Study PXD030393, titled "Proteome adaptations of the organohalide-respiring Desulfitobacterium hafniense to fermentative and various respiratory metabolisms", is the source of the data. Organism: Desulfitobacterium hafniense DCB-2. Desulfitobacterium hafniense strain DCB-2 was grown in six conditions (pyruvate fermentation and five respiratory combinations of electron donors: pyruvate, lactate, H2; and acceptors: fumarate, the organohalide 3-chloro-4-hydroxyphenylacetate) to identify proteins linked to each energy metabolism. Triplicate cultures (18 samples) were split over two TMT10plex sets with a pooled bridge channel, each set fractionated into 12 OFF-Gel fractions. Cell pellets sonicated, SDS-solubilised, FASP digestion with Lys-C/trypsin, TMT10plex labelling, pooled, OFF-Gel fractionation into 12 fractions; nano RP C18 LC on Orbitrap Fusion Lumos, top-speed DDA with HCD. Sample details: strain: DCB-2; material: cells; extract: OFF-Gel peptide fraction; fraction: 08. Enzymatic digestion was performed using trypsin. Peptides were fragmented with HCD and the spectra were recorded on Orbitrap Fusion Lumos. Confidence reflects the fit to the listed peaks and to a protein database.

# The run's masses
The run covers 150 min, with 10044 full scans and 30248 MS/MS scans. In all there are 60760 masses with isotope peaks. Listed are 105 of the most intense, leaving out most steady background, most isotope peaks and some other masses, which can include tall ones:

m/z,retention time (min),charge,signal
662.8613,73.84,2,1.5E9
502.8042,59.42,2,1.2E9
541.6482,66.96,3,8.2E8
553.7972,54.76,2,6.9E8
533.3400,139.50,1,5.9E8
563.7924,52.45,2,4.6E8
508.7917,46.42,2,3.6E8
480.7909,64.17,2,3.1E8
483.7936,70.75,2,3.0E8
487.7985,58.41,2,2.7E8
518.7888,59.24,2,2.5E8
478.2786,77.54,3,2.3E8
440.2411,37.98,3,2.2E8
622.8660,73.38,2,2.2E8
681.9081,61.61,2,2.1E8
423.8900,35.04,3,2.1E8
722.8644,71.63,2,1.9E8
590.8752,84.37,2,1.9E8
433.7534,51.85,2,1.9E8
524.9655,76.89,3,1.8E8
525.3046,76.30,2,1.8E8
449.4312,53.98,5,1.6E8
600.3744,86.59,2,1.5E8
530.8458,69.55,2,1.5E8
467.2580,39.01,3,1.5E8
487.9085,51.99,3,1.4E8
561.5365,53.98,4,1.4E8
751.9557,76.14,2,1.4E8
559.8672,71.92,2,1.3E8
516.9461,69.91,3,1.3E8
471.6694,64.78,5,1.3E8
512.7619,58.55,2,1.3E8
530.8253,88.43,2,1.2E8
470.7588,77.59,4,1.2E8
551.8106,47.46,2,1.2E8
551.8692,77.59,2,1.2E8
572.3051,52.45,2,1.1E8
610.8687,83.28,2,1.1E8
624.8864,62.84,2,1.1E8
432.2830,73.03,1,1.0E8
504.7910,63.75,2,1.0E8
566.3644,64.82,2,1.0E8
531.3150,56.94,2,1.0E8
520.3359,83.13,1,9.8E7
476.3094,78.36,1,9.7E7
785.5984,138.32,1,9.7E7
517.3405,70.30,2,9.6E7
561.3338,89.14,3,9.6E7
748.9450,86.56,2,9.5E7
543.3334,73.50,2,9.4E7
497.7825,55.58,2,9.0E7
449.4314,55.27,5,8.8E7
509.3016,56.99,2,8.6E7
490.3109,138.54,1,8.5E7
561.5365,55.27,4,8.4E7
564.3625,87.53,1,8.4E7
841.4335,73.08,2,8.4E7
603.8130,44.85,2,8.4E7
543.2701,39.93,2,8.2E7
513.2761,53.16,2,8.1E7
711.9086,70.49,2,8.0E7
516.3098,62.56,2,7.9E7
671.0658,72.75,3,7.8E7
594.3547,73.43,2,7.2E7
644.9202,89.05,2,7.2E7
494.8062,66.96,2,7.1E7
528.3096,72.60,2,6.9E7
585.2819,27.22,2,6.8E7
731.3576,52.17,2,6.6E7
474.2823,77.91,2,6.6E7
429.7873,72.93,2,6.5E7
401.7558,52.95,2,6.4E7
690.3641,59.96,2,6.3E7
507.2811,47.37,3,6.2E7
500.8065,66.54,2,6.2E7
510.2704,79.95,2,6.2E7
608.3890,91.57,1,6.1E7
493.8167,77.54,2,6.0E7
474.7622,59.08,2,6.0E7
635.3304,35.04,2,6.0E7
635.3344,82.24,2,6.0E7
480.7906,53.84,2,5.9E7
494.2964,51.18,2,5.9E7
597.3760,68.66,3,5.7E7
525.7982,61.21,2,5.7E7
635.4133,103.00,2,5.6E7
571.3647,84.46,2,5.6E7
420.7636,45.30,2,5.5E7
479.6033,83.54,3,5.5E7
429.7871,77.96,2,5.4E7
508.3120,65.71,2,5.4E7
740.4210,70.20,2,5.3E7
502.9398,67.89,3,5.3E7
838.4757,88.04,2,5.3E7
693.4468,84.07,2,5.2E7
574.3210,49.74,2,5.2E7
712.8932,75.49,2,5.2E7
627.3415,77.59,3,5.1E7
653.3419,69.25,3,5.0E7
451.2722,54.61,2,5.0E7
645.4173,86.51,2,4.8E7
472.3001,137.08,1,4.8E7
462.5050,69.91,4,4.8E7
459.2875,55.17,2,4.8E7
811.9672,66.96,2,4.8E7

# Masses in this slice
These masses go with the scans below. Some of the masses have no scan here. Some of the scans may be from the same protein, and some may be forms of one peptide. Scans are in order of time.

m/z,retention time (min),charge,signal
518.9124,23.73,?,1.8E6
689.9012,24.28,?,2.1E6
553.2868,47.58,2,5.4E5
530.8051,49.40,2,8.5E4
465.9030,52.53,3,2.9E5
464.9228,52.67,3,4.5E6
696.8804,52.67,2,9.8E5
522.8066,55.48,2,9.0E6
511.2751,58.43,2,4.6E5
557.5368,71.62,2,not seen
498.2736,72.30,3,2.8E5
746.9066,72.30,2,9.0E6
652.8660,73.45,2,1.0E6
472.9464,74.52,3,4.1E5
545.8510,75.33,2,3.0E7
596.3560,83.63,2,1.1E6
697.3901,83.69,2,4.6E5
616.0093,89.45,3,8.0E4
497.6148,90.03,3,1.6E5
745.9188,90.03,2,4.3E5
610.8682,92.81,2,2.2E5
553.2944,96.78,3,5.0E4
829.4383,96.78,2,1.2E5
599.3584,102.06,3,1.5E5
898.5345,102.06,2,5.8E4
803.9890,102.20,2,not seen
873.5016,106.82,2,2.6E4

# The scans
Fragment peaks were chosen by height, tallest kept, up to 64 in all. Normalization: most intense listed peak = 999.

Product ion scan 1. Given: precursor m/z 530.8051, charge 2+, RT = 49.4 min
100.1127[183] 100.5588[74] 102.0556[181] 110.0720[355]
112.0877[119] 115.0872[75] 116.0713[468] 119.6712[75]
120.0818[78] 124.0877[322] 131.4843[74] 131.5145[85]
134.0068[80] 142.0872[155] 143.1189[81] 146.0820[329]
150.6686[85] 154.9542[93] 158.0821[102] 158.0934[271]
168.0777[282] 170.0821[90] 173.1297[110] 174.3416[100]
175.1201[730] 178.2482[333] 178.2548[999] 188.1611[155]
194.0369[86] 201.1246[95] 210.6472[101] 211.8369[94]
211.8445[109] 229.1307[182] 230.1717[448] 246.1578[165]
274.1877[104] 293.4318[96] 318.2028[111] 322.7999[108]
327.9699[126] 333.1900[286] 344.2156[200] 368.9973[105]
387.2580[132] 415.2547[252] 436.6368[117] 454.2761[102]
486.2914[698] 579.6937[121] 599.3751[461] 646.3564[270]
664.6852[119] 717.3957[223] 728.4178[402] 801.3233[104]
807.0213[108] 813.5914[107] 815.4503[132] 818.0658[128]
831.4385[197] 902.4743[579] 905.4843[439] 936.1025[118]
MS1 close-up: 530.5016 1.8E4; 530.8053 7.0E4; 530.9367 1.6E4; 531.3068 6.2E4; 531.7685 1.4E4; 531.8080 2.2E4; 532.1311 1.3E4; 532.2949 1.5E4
First choice: [+229.1629]-NAAEISAR
Conf.: more likely than not
Peak annotations:
| m/z | ion |
|---|---|
| 102.0556 | Imm-E |
| 112.0877 | Imm-R-NH3 |
| 158.0934 | y1-NH3+ |
| 175.1201 | y1+ |
| 229.1307 | y2-NH3+ |
| 230.1717 | whole tag |
| 246.1578 | y2+ |
| 333.1900 | y3+ |
| 344.2156 | b1+ |
| 387.2580 | a2+ |
| 415.2547 | b2+ |
| 486.2914 | b3+ |
| 646.3564 | y6+ |
| 717.3957 | y7+ |
| 728.4178 | b5+ |
| 815.4503 | b6+ |

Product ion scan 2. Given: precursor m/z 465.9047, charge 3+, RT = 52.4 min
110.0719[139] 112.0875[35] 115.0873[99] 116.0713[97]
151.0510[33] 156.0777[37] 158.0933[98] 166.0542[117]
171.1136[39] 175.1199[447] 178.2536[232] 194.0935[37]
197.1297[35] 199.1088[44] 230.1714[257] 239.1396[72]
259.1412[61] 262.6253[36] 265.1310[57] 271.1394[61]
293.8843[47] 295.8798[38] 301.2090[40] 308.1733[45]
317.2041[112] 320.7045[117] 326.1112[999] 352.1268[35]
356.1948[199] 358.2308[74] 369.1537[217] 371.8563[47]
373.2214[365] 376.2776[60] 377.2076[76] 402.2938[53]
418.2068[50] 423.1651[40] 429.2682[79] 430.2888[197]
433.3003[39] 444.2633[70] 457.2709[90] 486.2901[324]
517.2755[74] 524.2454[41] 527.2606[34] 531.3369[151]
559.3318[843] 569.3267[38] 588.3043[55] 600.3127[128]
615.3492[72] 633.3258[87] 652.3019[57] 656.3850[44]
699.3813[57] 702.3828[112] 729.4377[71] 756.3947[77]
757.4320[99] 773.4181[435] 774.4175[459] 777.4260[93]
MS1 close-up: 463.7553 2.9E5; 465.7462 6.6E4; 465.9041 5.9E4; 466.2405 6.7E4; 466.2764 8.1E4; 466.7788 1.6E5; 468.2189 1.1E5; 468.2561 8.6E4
First choice: [+229.1629]-GAAGM[+15.9949]VM[+15.9949]VNER
Conf.: almost certain
Peak annotations:
| m/z | ion |
|---|---|
| 112.0875 | Imm-R-NH3 |
| 158.0933 | y1-NH3+ |
| 175.1199 | y1+ |
| 230.1714 | whole tag |
| 259.1412 | y4++ |
| 358.2308 | b2+ |
| 418.2068 | y3+ |
| 429.2682 | b3+ |
| 486.2901 | b4+ |
| 517.2755 | y4+ |
| 569.3267 | b5-CH4SO+ |
| 600.3127 | y5-CH4SO+ |
| 633.3258 | b5+ |
| 699.3813 | y6-CH4SO+ |

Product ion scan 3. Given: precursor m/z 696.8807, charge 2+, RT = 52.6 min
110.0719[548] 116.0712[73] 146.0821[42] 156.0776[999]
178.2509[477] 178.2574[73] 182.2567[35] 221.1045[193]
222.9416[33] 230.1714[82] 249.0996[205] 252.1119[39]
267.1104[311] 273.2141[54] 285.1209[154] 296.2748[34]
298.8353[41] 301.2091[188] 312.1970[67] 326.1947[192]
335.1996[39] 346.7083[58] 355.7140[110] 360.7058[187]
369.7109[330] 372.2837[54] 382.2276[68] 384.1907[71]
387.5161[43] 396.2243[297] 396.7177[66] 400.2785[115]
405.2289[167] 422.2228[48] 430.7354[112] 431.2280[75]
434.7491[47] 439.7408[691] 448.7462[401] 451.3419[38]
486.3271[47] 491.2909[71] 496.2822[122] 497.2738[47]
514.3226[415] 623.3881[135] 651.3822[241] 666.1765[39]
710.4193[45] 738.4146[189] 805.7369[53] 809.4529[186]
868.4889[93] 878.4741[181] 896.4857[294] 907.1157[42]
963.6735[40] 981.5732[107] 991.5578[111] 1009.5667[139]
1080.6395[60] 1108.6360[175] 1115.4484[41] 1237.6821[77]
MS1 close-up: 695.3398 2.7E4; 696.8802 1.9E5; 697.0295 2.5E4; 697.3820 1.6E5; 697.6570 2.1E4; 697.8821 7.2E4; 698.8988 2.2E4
First choice: [+229.1629]-AVNHSASLVEH
Conf.: almost certain
Peak annotations:
| m/z | ion |
|---|---|
| 110.0719 | Imm-H |
| 156.0776 | y1+ |
| 230.1714 | whole tag |
| 252.1119 | NH internal |
| 267.1104 | y2-H2O+ |
| 273.2141 | a1+ |
| 285.1209 | y2+ |
| 301.2091 | b1+ |
| 360.7058 | b5-H2O++ |
| 369.7109 | b5++ |
| 372.2837 | a2+ |
| 384.1907 | y3+ |
| 396.2243 | b6-H2O++ |
| 396.7177 | b6-NH3++ |
| 400.2785 | b2+ |
| 405.2289 | b6++ |
| 439.7408 | b7-H2O++ |
| 448.7462 | b7++ |
| 486.3271 | a3+ |
| 496.2822 | b8-H2O++ |
| 497.2738 | y4+ |
| 514.3226 | b3+ |
| 623.3881 | a4+ |
| 651.3822 | b4+ |
| 710.4193 | a5+ |
| 738.4146 | b5+ |
| 809.4529 | b6+ |
| 868.4889 | a7+ |
| 878.4741 | b7-H2O+ |
| 896.4857 | b7+ |
| 981.5732 | a8+ |
| 991.5578 | b8-H2O+ |
| 1009.5667 | b8+ |
| 1080.6395 | a9+ |
| 1108.6360 | b9+ |
| 1237.6821 | b10+ |

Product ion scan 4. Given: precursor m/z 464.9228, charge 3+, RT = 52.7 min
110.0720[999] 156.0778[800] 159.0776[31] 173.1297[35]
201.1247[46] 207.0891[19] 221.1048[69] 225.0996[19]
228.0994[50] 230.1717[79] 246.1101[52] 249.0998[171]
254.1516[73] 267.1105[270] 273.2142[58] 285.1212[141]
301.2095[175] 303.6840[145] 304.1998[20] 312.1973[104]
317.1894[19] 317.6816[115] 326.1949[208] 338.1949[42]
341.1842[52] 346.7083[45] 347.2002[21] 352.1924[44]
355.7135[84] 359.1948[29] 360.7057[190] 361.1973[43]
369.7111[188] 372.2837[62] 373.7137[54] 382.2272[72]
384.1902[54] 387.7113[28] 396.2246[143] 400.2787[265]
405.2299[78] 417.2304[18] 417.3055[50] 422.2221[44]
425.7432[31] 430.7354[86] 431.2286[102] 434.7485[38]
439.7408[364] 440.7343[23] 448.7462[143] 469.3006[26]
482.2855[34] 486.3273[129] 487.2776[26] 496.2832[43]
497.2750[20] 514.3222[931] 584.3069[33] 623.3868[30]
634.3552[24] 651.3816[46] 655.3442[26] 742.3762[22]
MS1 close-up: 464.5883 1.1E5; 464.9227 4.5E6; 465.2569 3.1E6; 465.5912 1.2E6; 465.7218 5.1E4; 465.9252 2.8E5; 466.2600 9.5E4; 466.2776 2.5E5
The same neutral mass as scan 3, at another charge and at about the same time. Recurring here: scan 3's b4+, b5++, b6++, b7++, y1+, y2+, y3+ and y4+.
First choice: [+229.1629]-AVNHSASLVEH
Conf.: almost certain
Peak annotations:
| m/z | ion |
|---|---|
| 110.0720 | Imm-H |
| 156.0778 | y1+ |
| 159.0776 | SA internal |
| 173.1297 | SL-CO internal |
| 201.1247 | SL internal |
| 207.0891 | HS-H2O internal |
| 225.0996 | HS internal |
| 228.0994 | SAS-H2O internal |
| 230.1717 | whole tag |
| 246.1101 | SAS internal |
| 267.1105 | y2-H2O+ |
| 273.2142 | a1+ |
| 285.1212 | y2+ |
| 301.2095 | b1+ |
| 317.1894 | b4-H2O++ |
| 317.6816 | b4-NH3++ |
| 326.1949 | b4++ |
| 359.1948 | SASL internal |
| 360.7057 | b5-H2O++ |
| 361.1973 | b5-NH3++ |
| 369.7111 | b5++ |
| 372.2837 | a2+ |
| 384.1902 | y3+ |
| 396.2246 | b6-H2O++ |
| 400.2787 | b2+ |
| 405.2299 | b6++ |
| 439.7408 | b7-H2O++ |
| 448.7462 | b7++ |
| 486.3273 | a3+ |
| 496.2832 | b8-H2O++ |
| 497.2750 | y4+ |
| 514.3222 | b3+ |
| 584.3069 | y5+ |
| 623.3868 | a4+ |
| 634.3552 | b4-NH3+ |
| 651.3816 | b4+ |
| 655.3442 | y6+ |
| 742.3762 | y7+ |

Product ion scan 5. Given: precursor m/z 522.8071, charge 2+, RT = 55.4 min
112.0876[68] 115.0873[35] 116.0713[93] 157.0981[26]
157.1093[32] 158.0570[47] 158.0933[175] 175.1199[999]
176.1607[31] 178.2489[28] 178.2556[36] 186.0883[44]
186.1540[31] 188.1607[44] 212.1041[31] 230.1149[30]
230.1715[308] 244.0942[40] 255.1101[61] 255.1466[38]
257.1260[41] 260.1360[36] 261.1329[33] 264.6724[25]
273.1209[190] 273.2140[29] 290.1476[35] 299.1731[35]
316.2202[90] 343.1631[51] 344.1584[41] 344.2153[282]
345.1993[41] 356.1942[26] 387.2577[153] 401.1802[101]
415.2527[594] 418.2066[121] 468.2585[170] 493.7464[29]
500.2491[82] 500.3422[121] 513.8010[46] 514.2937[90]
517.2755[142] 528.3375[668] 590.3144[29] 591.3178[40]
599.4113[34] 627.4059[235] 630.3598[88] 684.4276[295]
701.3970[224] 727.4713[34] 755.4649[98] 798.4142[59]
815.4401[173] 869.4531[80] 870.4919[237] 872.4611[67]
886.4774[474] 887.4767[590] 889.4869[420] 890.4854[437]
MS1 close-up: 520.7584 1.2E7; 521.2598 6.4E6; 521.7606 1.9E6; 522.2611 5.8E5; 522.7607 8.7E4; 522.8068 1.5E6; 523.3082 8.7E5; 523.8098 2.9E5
First choice: [+229.1629]-NAIVGADR
Conf.: almost certain
Peak annotations:
| m/z | ion |
|---|---|
| 112.0876 | Imm-R-NH3 |
| 157.0981 | VG internal |
| 157.1093 | y1-H2O+ |
| 158.0933 | y1-NH3+ |
| 175.1199 | y1+ |
| 230.1715 | whole tag |
| 244.0942 | GAD internal |
| 273.1209 | y2-NH3+ |
| 290.1476 | y2+ |
| 316.2202 | a1+ |
| 343.1631 | VGAD internal |
| 344.1584 | y3-NH3+ |
| 344.2153 | b1+ |
| 387.2577 | a2+ |
| 401.1802 | y4-NH3+ |
| 415.2527 | b2+ |
| 418.2066 | y4+ |
| 500.2491 | y5-NH3+ |
| 500.3422 | a3+ |
| 513.8010 | precursor-H2O++ |
| 514.2937 | precursor-NH3++ |
| 517.2755 | y5+ |
| 528.3375 | b3+ |
| 599.4113 | a4+ |
| 627.4059 | b4+ |
| 630.3598 | y6+ |
| 684.4276 | b5+ |
| 701.3970 | y7+ |
| 727.4713 | a6+ |
| 755.4649 | b6+ |
| 870.4919 | b7+ |

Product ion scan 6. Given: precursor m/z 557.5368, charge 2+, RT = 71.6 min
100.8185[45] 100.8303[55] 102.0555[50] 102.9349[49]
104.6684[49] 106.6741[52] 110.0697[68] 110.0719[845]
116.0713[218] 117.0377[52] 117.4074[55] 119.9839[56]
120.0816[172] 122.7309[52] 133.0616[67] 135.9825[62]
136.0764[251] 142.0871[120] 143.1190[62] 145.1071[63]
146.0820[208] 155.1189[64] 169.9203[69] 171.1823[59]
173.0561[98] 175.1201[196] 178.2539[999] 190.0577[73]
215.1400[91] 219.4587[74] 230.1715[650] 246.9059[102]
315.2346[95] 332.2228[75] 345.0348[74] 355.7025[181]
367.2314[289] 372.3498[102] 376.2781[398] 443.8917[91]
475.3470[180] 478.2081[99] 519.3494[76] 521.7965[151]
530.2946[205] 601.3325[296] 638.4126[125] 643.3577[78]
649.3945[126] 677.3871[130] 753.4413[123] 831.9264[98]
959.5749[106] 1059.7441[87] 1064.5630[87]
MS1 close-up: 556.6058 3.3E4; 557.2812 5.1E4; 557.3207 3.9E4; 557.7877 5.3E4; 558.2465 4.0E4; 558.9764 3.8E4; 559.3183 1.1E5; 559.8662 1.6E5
First choice: none found

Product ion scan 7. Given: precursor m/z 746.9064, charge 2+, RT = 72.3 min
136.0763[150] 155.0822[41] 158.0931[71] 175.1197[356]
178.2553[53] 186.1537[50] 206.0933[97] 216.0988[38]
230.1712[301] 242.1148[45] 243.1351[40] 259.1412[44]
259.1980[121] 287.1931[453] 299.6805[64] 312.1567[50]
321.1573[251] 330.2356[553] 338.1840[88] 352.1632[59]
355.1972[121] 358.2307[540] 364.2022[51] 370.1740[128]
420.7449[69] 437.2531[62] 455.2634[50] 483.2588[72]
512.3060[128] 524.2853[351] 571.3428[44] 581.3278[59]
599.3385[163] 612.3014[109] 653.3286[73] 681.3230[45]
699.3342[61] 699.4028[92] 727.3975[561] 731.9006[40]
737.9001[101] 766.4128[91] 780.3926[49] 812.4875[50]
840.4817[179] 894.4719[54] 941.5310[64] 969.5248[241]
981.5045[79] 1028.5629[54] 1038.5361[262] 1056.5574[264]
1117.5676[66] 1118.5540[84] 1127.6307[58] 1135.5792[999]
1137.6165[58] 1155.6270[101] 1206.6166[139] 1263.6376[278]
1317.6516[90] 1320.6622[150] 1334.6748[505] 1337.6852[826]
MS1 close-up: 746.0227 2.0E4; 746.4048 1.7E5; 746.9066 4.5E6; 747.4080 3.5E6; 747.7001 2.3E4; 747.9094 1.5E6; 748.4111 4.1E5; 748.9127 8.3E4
First choice: [+229.1629]-GAPGSQLESVYR
Conf.: almost certain
Peak annotations:
| m/z | ion |
|---|---|
| 136.0763 | Imm-Y |
| 155.0822 | PG internal |
| 158.0931 | y1-NH3+ |
| 175.1197 | y1+ |
| 216.0988 | SQ internal |
| 230.1712 | whole tag |
| 242.1148 | PGS internal |
| 243.1351 | LE internal |
| 259.1980 | a1+ |
| 287.1931 | b1+ |
| 321.1573 | y2-NH3+ |
| 330.2356 | a2+ |
| 338.1840 | y2+ |
| 358.2307 | b2+ |
| 370.1740 | PGSQ internal |
| 437.2531 | y3+ |
| 483.2588 | PGSQL internal |
| 512.3060 | b4+ |
| 524.2853 | y4+ |
| 571.3428 | a5+ |
| 581.3278 | b5-H2O+ |
| 599.3385 | b5+ |
| 612.3014 | PGSQLE internal |
| 653.3286 | y5+ |
| 699.4028 | a6+ |
| 727.3975 | b6+ |
| 737.9001 | precursor-H2O++ |
| 766.4128 | y6+ |
| 812.4875 | a7+ |
| 840.4817 | b7+ |
| 894.4719 | y7+ |
| 941.5310 | a8+ |
| 969.5248 | b8+ |
| 981.5045 | y8+ |
| 1028.5629 | a9+ |
| 1038.5361 | y9+ |
| 1056.5574 | b9+ |
| 1117.5676 | y10-H2O+ |
| 1118.5540 | y10-NH3+ |
| 1127.6307 | a10+ |
| 1135.5792 | y10+ |
| 1137.6165 | b10-H2O+ |
| 1155.6270 | b10+ |
| 1206.6166 | y11+ |

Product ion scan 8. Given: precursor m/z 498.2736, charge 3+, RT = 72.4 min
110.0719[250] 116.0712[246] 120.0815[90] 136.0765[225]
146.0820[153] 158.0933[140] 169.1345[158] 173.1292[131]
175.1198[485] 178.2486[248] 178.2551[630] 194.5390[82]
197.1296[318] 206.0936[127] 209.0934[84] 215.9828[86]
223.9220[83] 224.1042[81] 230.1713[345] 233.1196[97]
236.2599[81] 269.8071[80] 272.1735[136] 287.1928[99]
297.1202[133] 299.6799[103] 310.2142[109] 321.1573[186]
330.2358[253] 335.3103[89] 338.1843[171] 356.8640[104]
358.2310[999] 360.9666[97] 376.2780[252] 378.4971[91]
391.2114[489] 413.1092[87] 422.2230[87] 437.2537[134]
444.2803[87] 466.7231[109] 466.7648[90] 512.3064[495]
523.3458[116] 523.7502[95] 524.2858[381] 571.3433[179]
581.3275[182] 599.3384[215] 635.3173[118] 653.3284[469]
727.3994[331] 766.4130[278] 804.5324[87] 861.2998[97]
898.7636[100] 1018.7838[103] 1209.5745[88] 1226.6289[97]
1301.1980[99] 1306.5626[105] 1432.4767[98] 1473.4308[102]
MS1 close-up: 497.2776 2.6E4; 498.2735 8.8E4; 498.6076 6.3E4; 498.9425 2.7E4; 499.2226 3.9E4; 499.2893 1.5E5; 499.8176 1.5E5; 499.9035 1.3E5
Same neutral mass as scan 7, in a different charge state and at about the same time. Shared peaks include that scan's b5+, b6+, y1+, y2+, y3+, y4+, y5+ and y6+.
First choice: [+229.1629]-GAPGSQLESVYR
Conf.: almost certain
Peak annotations:
| m/z | ion |
|---|---|
| 136.0765 | Imm-Y |
| 158.0933 | y1-NH3+ |
| 175.1198 | y1+ |
| 230.1713 | whole tag |
| 287.1928 | b1+ |
| 321.1573 | y2-NH3+ |
| 330.2358 | a2+ |
| 338.1843 | y2+ |
| 358.2310 | b2+ |
| 437.2537 | y3+ |
| 512.3064 | b4+ |
| 524.2858 | y4+ |
| 571.3433 | a5+ |
| 581.3275 | b5-H2O+ |
| 599.3384 | b5+ |
| 635.3173 | y5-H2O+ |
| 653.3284 | y5+ |
| 727.3994 | b6+ |
| 766.4130 | y6+ |

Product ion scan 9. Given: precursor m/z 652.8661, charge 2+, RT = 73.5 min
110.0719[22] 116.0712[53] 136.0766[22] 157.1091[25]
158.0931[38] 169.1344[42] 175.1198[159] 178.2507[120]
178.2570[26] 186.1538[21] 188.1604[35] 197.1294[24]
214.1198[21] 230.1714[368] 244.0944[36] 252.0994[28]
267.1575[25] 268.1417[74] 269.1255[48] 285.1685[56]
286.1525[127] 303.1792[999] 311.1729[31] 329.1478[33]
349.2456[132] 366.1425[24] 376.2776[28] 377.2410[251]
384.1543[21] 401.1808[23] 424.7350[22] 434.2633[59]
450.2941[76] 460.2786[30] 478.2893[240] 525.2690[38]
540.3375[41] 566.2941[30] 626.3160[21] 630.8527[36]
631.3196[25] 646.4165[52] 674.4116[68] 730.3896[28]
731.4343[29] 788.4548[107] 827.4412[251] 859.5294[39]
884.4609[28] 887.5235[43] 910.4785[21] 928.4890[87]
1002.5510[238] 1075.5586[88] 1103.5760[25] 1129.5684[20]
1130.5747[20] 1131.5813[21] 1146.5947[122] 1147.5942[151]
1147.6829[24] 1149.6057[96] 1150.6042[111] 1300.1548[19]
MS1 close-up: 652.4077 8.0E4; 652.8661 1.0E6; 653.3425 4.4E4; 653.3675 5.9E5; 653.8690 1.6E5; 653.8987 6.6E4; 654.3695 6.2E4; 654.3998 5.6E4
First choice: [+229.1629]-FTPVGGVDQR
Conf.: almost certain
Peak annotations:
| m/z | ion |
|---|---|
| 157.1091 | y1-H2O+ |
| 158.0931 | y1-NH3+ |
| 169.1344 | PV-CO internal |
| 175.1198 | y1+ |
| 197.1294 | PV internal |
| 214.1198 | VGG internal |
| 230.1714 | whole tag |
| 244.0944 | DQ internal |
| 285.1685 | y2-H2O+ |
| 286.1525 | y2-NH3+ |
| 303.1792 | y2+ |
| 311.1729 | PVGG internal |
| 329.1478 | GGVD internal |
| 349.2456 | a1+ |
| 377.2410 | b1+ |
| 401.1808 | y3-NH3+ |
| 450.2941 | a2+ |
| 460.2786 | b2-H2O+ |
| 478.2893 | b2+ |
| 525.2690 | PVGGVD internal |
| 631.3196 | y6+ |
| 646.4165 | a4+ |
| 674.4116 | b4+ |
| 730.3896 | y7+ |
| 731.4343 | b5+ |
| 788.4548 | b6+ |
| 827.4412 | y8+ |
| 859.5294 | a7+ |
| 887.5235 | b7+ |
| 910.4785 | y9-H2O+ |
| 928.4890 | y9+ |
| 1002.5510 | b8+ |

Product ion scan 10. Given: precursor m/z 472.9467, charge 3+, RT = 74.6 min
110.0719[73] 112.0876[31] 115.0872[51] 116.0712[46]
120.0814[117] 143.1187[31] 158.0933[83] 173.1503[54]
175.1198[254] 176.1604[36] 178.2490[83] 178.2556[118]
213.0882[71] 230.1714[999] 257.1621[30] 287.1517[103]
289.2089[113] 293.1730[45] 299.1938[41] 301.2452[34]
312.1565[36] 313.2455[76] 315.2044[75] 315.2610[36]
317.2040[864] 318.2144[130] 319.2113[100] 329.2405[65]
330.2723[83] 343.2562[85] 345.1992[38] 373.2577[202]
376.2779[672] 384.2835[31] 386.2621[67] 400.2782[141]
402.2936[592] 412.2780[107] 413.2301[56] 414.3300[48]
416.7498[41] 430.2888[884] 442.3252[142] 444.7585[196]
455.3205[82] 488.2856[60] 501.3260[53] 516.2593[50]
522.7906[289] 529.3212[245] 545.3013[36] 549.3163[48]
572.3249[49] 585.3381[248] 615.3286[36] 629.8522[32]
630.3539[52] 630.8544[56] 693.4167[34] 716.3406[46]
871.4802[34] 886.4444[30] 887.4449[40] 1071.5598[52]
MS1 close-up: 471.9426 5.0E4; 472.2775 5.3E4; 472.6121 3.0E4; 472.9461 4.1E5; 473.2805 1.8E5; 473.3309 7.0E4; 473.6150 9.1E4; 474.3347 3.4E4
First choice: [+229.1629]-VAEFRPDVVR
Conf.: almost certain
Peak annotations:
| m/z | ion |
|---|---|
| 112.0876 | Imm-R-NH3 |
| 120.0814 | Imm-F |
| 158.0933 | y1-NH3+ |
| 175.1198 | y1+ |
| 230.1714 | whole tag |
| 257.1621 | y2-NH3+ |
| 293.1730 | y5++ |
| 301.2452 | a1+ |
| 312.1565 | PDV internal |
| 329.2405 | b1+ |
| 373.2577 | y3+ |
| 400.2782 | b2+ |
| 416.7498 | b5++ |
| 444.7585 | y7++ |
| 488.2856 | y4+ |
| 501.3260 | a3+ |
| 516.2593 | FRPD internal |
| 522.7906 | b7++ |
| 529.3212 | b3+ |
| 572.3249 | b8++ |
| 585.3381 | y5+ |
| 871.4802 | y7-NH3+ |
| 1071.5598 | y9-NH3+ |

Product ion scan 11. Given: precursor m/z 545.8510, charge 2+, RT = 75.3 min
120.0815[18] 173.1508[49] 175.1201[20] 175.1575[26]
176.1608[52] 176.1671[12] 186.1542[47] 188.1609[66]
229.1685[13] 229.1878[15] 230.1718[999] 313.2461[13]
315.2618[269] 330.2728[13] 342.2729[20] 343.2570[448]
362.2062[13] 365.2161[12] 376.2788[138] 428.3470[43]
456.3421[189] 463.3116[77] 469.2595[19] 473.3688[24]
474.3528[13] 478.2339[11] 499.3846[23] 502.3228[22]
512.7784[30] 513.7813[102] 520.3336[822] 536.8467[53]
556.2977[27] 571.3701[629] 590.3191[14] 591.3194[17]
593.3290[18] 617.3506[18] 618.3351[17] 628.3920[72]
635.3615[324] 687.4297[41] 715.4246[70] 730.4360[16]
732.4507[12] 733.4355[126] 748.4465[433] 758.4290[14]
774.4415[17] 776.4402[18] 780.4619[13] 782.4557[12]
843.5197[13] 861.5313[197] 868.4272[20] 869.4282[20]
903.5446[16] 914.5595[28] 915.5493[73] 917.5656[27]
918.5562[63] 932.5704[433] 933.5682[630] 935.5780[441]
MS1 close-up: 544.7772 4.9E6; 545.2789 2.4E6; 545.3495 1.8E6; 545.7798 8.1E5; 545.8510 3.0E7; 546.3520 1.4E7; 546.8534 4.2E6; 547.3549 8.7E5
First choice: no confident match

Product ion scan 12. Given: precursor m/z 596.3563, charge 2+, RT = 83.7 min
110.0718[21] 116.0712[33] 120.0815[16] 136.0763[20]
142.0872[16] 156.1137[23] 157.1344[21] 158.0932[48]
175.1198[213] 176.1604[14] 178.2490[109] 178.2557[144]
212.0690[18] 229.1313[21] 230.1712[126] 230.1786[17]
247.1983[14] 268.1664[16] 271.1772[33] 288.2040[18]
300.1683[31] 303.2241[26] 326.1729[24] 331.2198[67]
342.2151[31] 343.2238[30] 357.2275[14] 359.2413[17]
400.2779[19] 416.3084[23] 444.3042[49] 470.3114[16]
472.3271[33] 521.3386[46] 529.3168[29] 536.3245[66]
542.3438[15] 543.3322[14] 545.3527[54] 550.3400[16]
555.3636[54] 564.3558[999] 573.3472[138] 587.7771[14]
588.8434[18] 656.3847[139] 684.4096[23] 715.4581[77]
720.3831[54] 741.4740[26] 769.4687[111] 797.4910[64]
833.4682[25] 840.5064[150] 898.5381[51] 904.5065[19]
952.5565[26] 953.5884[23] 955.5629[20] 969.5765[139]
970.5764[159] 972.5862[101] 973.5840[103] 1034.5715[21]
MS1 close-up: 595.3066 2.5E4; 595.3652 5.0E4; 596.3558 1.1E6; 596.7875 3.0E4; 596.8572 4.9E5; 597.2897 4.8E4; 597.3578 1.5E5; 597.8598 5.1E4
First choice: [+229.1629]-TLEM[+15.9949]IALR
Conf.: about even
Runners-up: [+229.1629]-TLEM[+15.9949]LALR - about even
Peak annotations for the leading candidate:
| m/z | ion |
|---|---|
| 158.0932 | y1-NH3+ |
| 175.1198 | y1+ |
| 230.1712 | whole tag |
| 271.1772 | y2-NH3+ |
| 288.2040 | y2+ |
| 303.2241 | a1+ |
| 331.2198 | b1+ |
| 342.2151 | y3-NH3+ |
| 359.2413 | y3+ |
| 416.3084 | a2+ |
| 444.3042 | b2+ |
| 472.3271 | y4+ |
| 545.3527 | a3+ |
| 555.3636 | y5-CH4SO+ |
| 564.3558 | precursor-CH4SO++ |
| 573.3472 | b3+ |
| 656.3847 | b4-CH4SO+ |
| 684.4096 | y6-CH4SO+ |
| 720.3831 | b4+ |
| 769.4687 | b5-CH4SO+ |
| 797.4910 | y7-CH4SO+ |
| 833.4682 | b5+ |
| 840.5064 | b6-CH4SO+ |
| 904.5065 | b6+ |
| 953.5884 | b7-CH4SO+ |

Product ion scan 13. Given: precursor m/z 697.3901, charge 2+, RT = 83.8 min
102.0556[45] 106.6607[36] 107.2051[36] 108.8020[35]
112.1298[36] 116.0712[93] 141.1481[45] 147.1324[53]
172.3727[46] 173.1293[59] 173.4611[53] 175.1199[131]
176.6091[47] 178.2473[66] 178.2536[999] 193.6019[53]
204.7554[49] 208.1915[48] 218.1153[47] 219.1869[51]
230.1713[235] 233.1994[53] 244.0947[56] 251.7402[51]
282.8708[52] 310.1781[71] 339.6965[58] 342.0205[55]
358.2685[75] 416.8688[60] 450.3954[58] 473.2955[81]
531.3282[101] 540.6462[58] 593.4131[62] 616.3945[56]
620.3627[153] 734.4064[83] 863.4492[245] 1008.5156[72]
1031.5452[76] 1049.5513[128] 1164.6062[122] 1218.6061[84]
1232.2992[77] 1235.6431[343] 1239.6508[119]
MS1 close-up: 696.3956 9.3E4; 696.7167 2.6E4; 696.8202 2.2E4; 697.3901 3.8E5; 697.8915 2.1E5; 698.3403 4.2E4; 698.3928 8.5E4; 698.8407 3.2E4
First choice: [+229.1629]-GVSFNEVSIGR
Conf.: almost certain
Peak annotations:
| m/z | ion |
|---|---|
| 102.0556 | Imm-E |
| 175.1199 | y1+ |
| 230.1713 | whole tag |
| 358.2685 | a2+ |
| 473.2955 | b3+ |
| 531.3282 | y5+ |
| 620.3627 | b4+ |
| 734.4064 | b5+ |
| 863.4492 | b6+ |
| 1008.5156 | y9+ |
| 1031.5452 | b8-H2O+ |
| 1049.5513 | b8+ |

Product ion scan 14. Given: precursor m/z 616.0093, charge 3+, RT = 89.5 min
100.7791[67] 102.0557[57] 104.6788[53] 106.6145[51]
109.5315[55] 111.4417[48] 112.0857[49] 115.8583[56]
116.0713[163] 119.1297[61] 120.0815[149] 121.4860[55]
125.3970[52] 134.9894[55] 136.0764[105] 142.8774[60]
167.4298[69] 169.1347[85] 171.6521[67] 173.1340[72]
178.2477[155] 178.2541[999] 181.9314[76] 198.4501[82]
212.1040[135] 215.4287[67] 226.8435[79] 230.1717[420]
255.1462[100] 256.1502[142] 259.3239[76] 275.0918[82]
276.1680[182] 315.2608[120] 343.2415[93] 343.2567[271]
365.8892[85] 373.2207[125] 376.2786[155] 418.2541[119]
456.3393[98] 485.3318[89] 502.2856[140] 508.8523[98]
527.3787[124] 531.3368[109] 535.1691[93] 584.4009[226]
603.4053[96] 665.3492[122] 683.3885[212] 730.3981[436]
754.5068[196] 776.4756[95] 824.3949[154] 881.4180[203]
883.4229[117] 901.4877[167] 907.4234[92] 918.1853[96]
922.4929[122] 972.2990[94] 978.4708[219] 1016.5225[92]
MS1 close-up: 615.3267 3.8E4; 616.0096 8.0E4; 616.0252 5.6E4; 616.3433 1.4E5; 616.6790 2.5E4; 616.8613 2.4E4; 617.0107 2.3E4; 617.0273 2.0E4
First choice: [+229.1629]-LIAGLGNPGGQYAETR
Conf.: almost certain
Peak annotations:
| m/z | ion |
|---|---|
| 102.0557 | Imm-E |
| 136.0764 | Imm-Y |
| 212.1040 | PGG internal |
| 230.1717 | whole tag |
| 276.1680 | y2+ |
| 315.2608 | a1+ |
| 343.2567 | b1+ |
| 456.3393 | b2+ |
| 527.3787 | b3+ |
| 584.4009 | b4+ |
| 754.5068 | b6+ |
| 824.3949 | y7+ |
| 881.4180 | y8+ |
| 978.4708 | y9+ |

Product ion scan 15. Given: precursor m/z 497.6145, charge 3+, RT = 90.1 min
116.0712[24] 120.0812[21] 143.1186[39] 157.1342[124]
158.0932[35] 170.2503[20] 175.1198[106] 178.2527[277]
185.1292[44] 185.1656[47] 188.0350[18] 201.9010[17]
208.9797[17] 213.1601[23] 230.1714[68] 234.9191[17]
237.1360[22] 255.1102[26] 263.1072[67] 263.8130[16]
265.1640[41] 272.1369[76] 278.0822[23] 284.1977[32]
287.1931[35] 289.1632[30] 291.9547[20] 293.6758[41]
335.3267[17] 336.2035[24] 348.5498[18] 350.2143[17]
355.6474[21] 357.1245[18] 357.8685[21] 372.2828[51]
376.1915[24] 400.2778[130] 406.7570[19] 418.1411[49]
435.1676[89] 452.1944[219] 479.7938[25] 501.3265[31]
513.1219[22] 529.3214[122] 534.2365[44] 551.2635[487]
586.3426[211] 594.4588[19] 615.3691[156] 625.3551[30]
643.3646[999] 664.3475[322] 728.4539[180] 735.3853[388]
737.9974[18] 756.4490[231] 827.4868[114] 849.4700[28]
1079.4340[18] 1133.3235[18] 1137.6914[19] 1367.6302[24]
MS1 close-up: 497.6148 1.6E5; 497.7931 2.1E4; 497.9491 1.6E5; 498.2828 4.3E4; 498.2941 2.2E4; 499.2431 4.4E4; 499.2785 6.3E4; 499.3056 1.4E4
First choice: [+229.1629]-GLEGGIALVM[+31.9898]NR
Conf.: highly likely
Peak annotations:
| m/z | ion |
|---|---|
| 157.1342 | IA-CO internal |
| 158.0932 | y1-NH3+ |
| 175.1198 | y1+ |
| 185.1292 | IA internal |
| 185.1656 | LV-CO internal |
| 213.1601 | LV internal |
| 230.1714 | whole tag |
| 263.1072 | VM[+31.9898] internal |
| 272.1369 | y2-NH3+ |
| 278.0822 | M[+31.9898]N internal |
| 284.1977 | ALV internal |
| 287.1931 | b1+ |
| 289.1632 | y2+ |
| 372.2828 | a2+ |
| 376.1915 | LVM[+31.9898] internal |
| 400.2778 | b2+ |
| 435.1676 | y3-NH3+ |
| 452.1944 | y3+ |
| 501.3265 | a3+ |
| 529.3214 | b3+ |
| 534.2365 | y4-NH3+ |
| 551.2635 | y4+ |
| 586.3426 | b4+ |
| 615.3691 | a5+ |
| 625.3551 | b5-H2O+ |
| 643.3646 | b5+ |
| 664.3475 | y5+ |
| 728.4539 | a6+ |
| 735.3853 | y6+ |
| 756.4490 | b6+ |
| 827.4868 | b7+ |

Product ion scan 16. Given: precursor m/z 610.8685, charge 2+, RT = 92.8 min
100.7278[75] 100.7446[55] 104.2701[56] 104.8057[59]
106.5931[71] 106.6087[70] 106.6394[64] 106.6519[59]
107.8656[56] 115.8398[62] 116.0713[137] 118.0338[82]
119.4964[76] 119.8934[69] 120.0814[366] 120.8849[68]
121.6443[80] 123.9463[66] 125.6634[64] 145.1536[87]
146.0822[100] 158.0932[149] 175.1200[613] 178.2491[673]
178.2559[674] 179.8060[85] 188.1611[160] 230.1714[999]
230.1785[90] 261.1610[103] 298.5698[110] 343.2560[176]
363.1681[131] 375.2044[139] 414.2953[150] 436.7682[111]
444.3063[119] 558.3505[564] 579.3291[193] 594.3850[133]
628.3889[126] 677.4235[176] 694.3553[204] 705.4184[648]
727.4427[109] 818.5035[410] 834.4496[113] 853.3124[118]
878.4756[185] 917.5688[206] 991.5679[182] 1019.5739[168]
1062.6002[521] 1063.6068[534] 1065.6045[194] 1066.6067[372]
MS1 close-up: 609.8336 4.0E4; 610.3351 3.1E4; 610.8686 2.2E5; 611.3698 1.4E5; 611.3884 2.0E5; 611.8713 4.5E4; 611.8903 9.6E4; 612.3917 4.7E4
First choice: [+229.1629]-LTNFIVER
Conf.: almost certain
Peak annotations:
| m/z | ion |
|---|---|
| 120.0814 | Imm-F |
| 158.0932 | y1-NH3+ |
| 175.1200 | y1+ |
| 230.1714 | whole tag |
| 343.2560 | b1+ |
| 363.1681 | TNF internal |
| 375.2044 | NFI internal |
| 444.3063 | b2+ |
| 558.3505 | b3+ |
| 677.4235 | a4+ |
| 705.4184 | b4+ |
| 818.5035 | b5+ |
| 878.4756 | y7+ |
| 917.5688 | b6+ |

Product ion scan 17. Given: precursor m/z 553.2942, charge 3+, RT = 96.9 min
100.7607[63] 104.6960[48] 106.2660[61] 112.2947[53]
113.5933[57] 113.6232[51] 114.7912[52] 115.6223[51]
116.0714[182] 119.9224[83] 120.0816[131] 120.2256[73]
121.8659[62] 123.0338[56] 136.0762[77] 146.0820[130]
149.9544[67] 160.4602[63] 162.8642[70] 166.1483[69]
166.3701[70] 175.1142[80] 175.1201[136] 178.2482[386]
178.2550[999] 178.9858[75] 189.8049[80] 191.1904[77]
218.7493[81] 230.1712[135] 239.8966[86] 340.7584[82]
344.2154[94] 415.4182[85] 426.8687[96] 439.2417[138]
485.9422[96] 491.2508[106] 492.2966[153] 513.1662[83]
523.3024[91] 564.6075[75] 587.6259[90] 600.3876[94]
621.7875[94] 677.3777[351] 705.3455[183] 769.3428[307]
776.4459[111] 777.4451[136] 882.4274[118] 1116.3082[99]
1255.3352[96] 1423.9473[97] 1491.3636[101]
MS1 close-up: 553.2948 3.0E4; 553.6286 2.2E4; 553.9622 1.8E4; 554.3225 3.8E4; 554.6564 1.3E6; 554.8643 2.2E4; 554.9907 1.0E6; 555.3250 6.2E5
First choice: [+229.1629]-NM[+15.9949]YDLVGQGLFR
Conf.: highly likely
Peak annotations:
| m/z | ion |
|---|---|
| 120.0816 | Imm-F |
| 136.0762 | Imm-Y |
| 175.1201 | y1+ |
| 230.1712 | whole tag |
| 344.2154 | b1+ |
| 491.2508 | b2+ |
| 492.2966 | y4+ |
| 677.3777 | y6+ |
| 705.3455 | b4-CH4SO+ |
| 769.3428 | b4+ |
| 776.4459 | y7+ |
| 882.4274 | b5+ |

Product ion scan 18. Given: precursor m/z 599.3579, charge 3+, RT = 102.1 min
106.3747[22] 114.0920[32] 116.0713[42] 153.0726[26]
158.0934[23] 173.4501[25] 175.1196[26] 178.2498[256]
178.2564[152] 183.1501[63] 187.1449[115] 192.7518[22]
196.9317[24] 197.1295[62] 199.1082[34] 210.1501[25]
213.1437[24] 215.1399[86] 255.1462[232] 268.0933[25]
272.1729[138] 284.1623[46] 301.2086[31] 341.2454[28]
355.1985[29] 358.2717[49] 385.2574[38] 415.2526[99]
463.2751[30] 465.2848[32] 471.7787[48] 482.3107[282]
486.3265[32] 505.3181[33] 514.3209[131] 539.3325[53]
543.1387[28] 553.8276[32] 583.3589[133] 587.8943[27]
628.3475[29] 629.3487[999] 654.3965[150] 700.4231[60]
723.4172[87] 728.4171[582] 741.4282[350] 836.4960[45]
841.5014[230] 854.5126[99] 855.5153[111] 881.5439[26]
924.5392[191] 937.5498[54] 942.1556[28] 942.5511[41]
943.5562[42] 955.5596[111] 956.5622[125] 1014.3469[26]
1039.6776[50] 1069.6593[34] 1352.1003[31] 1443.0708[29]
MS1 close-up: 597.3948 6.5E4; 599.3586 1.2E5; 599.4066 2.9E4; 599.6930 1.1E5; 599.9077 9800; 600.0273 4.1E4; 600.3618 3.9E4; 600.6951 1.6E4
First choice: [+229.1629]-ANVDVLTLSATPIPR
Conf.: almost certain
Peak annotations:
| m/z | ion |
|---|---|
| 158.0934 | y1-NH3+ |
| 175.1196 | y1+ |
| 187.1449 | LT-CO internal |
| 197.1295 | LT-H2O internal |
| 199.1082 | TP internal |
| 215.1399 | LT internal |
| 255.1462 | y2-NH3+ |
| 272.1729 | y2+ |
| 301.2086 | b1+ |
| 385.2574 | y3+ |
| 415.2526 | b2+ |
| 465.2848 | y4-NH3+ |
| 482.3107 | y4+ |
| 486.3265 | a3+ |
| 514.3209 | b3+ |
| 583.3589 | y5+ |
| 629.3487 | b4+ |
| 654.3965 | y6+ |
| 700.4231 | a5+ |
| 723.4172 | y7-H2O+ |
| 728.4171 | b5+ |
| 741.4282 | y7+ |
| 836.4960 | y8-H2O+ |
| 841.5014 | b6+ |
| 854.5126 | y8+ |
| 924.5392 | b7-H2O+ |
| 937.5498 | y9-H2O+ |
| 942.5511 | b7+ |
| 943.5562 | b7+ isotope |
| 955.5596 | y9+ |
| 956.5622 | y9+ isotope |

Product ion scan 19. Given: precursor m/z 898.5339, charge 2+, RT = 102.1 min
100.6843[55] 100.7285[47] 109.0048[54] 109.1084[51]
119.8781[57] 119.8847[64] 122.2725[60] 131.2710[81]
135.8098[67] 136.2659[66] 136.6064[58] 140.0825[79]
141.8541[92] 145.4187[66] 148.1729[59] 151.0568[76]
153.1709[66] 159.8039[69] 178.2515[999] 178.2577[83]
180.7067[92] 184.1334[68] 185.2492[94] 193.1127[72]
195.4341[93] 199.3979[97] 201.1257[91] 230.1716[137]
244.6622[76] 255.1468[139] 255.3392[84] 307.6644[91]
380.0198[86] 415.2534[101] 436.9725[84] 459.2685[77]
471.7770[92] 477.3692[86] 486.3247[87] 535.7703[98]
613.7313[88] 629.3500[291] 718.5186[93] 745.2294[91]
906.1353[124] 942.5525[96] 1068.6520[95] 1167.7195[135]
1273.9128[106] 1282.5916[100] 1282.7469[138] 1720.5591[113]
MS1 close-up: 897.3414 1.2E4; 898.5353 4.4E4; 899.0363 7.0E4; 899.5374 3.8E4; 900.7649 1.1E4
The same neutral mass as scan 18, in a different charge state and at about the same time. Shared peaks include scan 18's b2+, b4+ and b7+.
First choice: [+229.1629]-ANVDVLTLSATPIPR
Conf.: highly likely
Peak annotations:
| m/z | ion |
|---|---|
| 230.1716 | whole tag |
| 255.1468 | y2-NH3+ |
| 415.2534 | b2+ |
| 486.3247 | a3+ |
| 629.3500 | b4+ |
| 942.5525 | b7+ |
| 1068.6520 | y10+ |
| 1167.7195 | y11+ |
| 1282.7469 | y12+ |

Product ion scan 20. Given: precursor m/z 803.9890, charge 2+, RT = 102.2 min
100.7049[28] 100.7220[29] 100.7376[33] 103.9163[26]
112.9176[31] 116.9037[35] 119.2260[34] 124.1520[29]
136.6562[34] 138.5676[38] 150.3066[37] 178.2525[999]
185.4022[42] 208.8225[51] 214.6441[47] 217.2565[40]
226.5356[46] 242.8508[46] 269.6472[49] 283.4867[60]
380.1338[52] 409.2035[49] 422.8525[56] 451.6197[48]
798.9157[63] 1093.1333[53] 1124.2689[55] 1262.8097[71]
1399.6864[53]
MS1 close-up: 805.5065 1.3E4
First choice: not identified

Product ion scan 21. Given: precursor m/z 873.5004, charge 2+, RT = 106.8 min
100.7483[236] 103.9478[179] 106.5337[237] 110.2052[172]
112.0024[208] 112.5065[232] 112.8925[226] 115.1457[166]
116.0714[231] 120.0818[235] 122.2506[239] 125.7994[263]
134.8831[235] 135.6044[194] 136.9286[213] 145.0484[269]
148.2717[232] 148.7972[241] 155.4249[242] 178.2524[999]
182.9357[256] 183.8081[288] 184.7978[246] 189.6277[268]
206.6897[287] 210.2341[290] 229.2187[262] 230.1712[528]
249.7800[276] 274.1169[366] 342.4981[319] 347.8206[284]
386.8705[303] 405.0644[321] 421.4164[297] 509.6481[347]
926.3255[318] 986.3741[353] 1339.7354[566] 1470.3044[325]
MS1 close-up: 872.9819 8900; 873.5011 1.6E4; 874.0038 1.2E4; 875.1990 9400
First choice: none found

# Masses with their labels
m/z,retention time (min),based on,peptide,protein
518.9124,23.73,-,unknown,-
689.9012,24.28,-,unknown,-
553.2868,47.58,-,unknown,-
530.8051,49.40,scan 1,[+229.1629]-NAAEISAR (uncertain),"a variant or close relative of Methyl-accepting chemotaxis sensory transducer (B8FWP6), if the peptide is right"
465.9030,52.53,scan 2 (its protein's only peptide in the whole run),[+229.1629]-GAAGM[+15.9949]VM[+15.9949]VNER,Uroporphyrinogen decarboxylase (URO-D) domain-containing protein (B8FYN2) (rests on one peptide)
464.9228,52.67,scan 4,[+229.1629]-AVNHSASLVEH,Methyl-accepting chemotaxis sensory transducer with Cache sensor (B8FY43)
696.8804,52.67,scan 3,[+229.1629]-AVNHSASLVEH,Methyl-accepting chemotaxis sensory transducer with Cache sensor (B8FY43)
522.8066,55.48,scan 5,[+229.1629]-NAIVGADR,Septum site-determining protein MinD (B8FUT1)
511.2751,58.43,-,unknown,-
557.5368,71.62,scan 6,unknown,-
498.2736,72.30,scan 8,[+229.1629]-GAPGSQLESVYR,Cobyrinic acid ac-diamide synthase (B8FXA4)
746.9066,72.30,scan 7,[+229.1629]-GAPGSQLESVYR,Cobyrinic acid ac-diamide synthase (B8FXA4)
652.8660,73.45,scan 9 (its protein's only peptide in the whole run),[+229.1629]-FTPVGGVDQR,Peptidase M42 family protein (B8FX73) (rests on one peptide)
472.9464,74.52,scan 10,[+229.1629]-VAEFRPDVVR,mfd
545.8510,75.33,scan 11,unknown,-
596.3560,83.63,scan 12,[+229.1629]-TLEM[+15.9949]IALR (I or L uncertain),Methyl-accepting chemotaxis sensory transducer (B8FWP6)
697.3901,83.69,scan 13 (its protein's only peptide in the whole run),[+229.1629]-GVSFNEVSIGR,GCN5-related N-acetyltransferase (B8FU64) (rests on one peptide)
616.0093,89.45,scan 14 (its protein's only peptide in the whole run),[+229.1629]-LIAGLGNPGGQYAETR,pth (rests on one peptide)
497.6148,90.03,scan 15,[+229.1629]-GLEGGIALVM[+31.9898]NR,FAD linked oxidase domain protein (B8FVI6)
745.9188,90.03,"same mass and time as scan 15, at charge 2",[+229.1629]-GLEGGIALVM[+31.9898]NR,FAD linked oxidase domain protein (B8FVI6)
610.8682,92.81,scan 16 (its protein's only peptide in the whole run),[+229.1629]-LTNFIVER,Acyl-CoA dehydrogenase domain protein (B8FWN3) (rests on one peptide)
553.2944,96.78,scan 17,[+229.1629]-NM[+15.9949]YDLVGQGLFR,"Sigma54 specific transcriptional regulator, Fis family (B8FXK8)"
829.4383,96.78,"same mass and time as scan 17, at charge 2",[+229.1629]-NM[+15.9949]YDLVGQGLFR,"Sigma54 specific transcriptional regulator, Fis family (B8FXK8)"
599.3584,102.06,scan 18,[+229.1629]-ANVDVLTLSATPIPR,mfd
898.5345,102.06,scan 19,[+229.1629]-ANVDVLTLSATPIPR,mfd
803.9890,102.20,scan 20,unknown,-
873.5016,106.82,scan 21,unknown,-

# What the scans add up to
- Scans 10, 18 and 19: 2 peptides of Transcription-repair-coupling factor (mfd, B8FZB7). These scans cover residues 794-808 and 837-846 of its 1197 residues.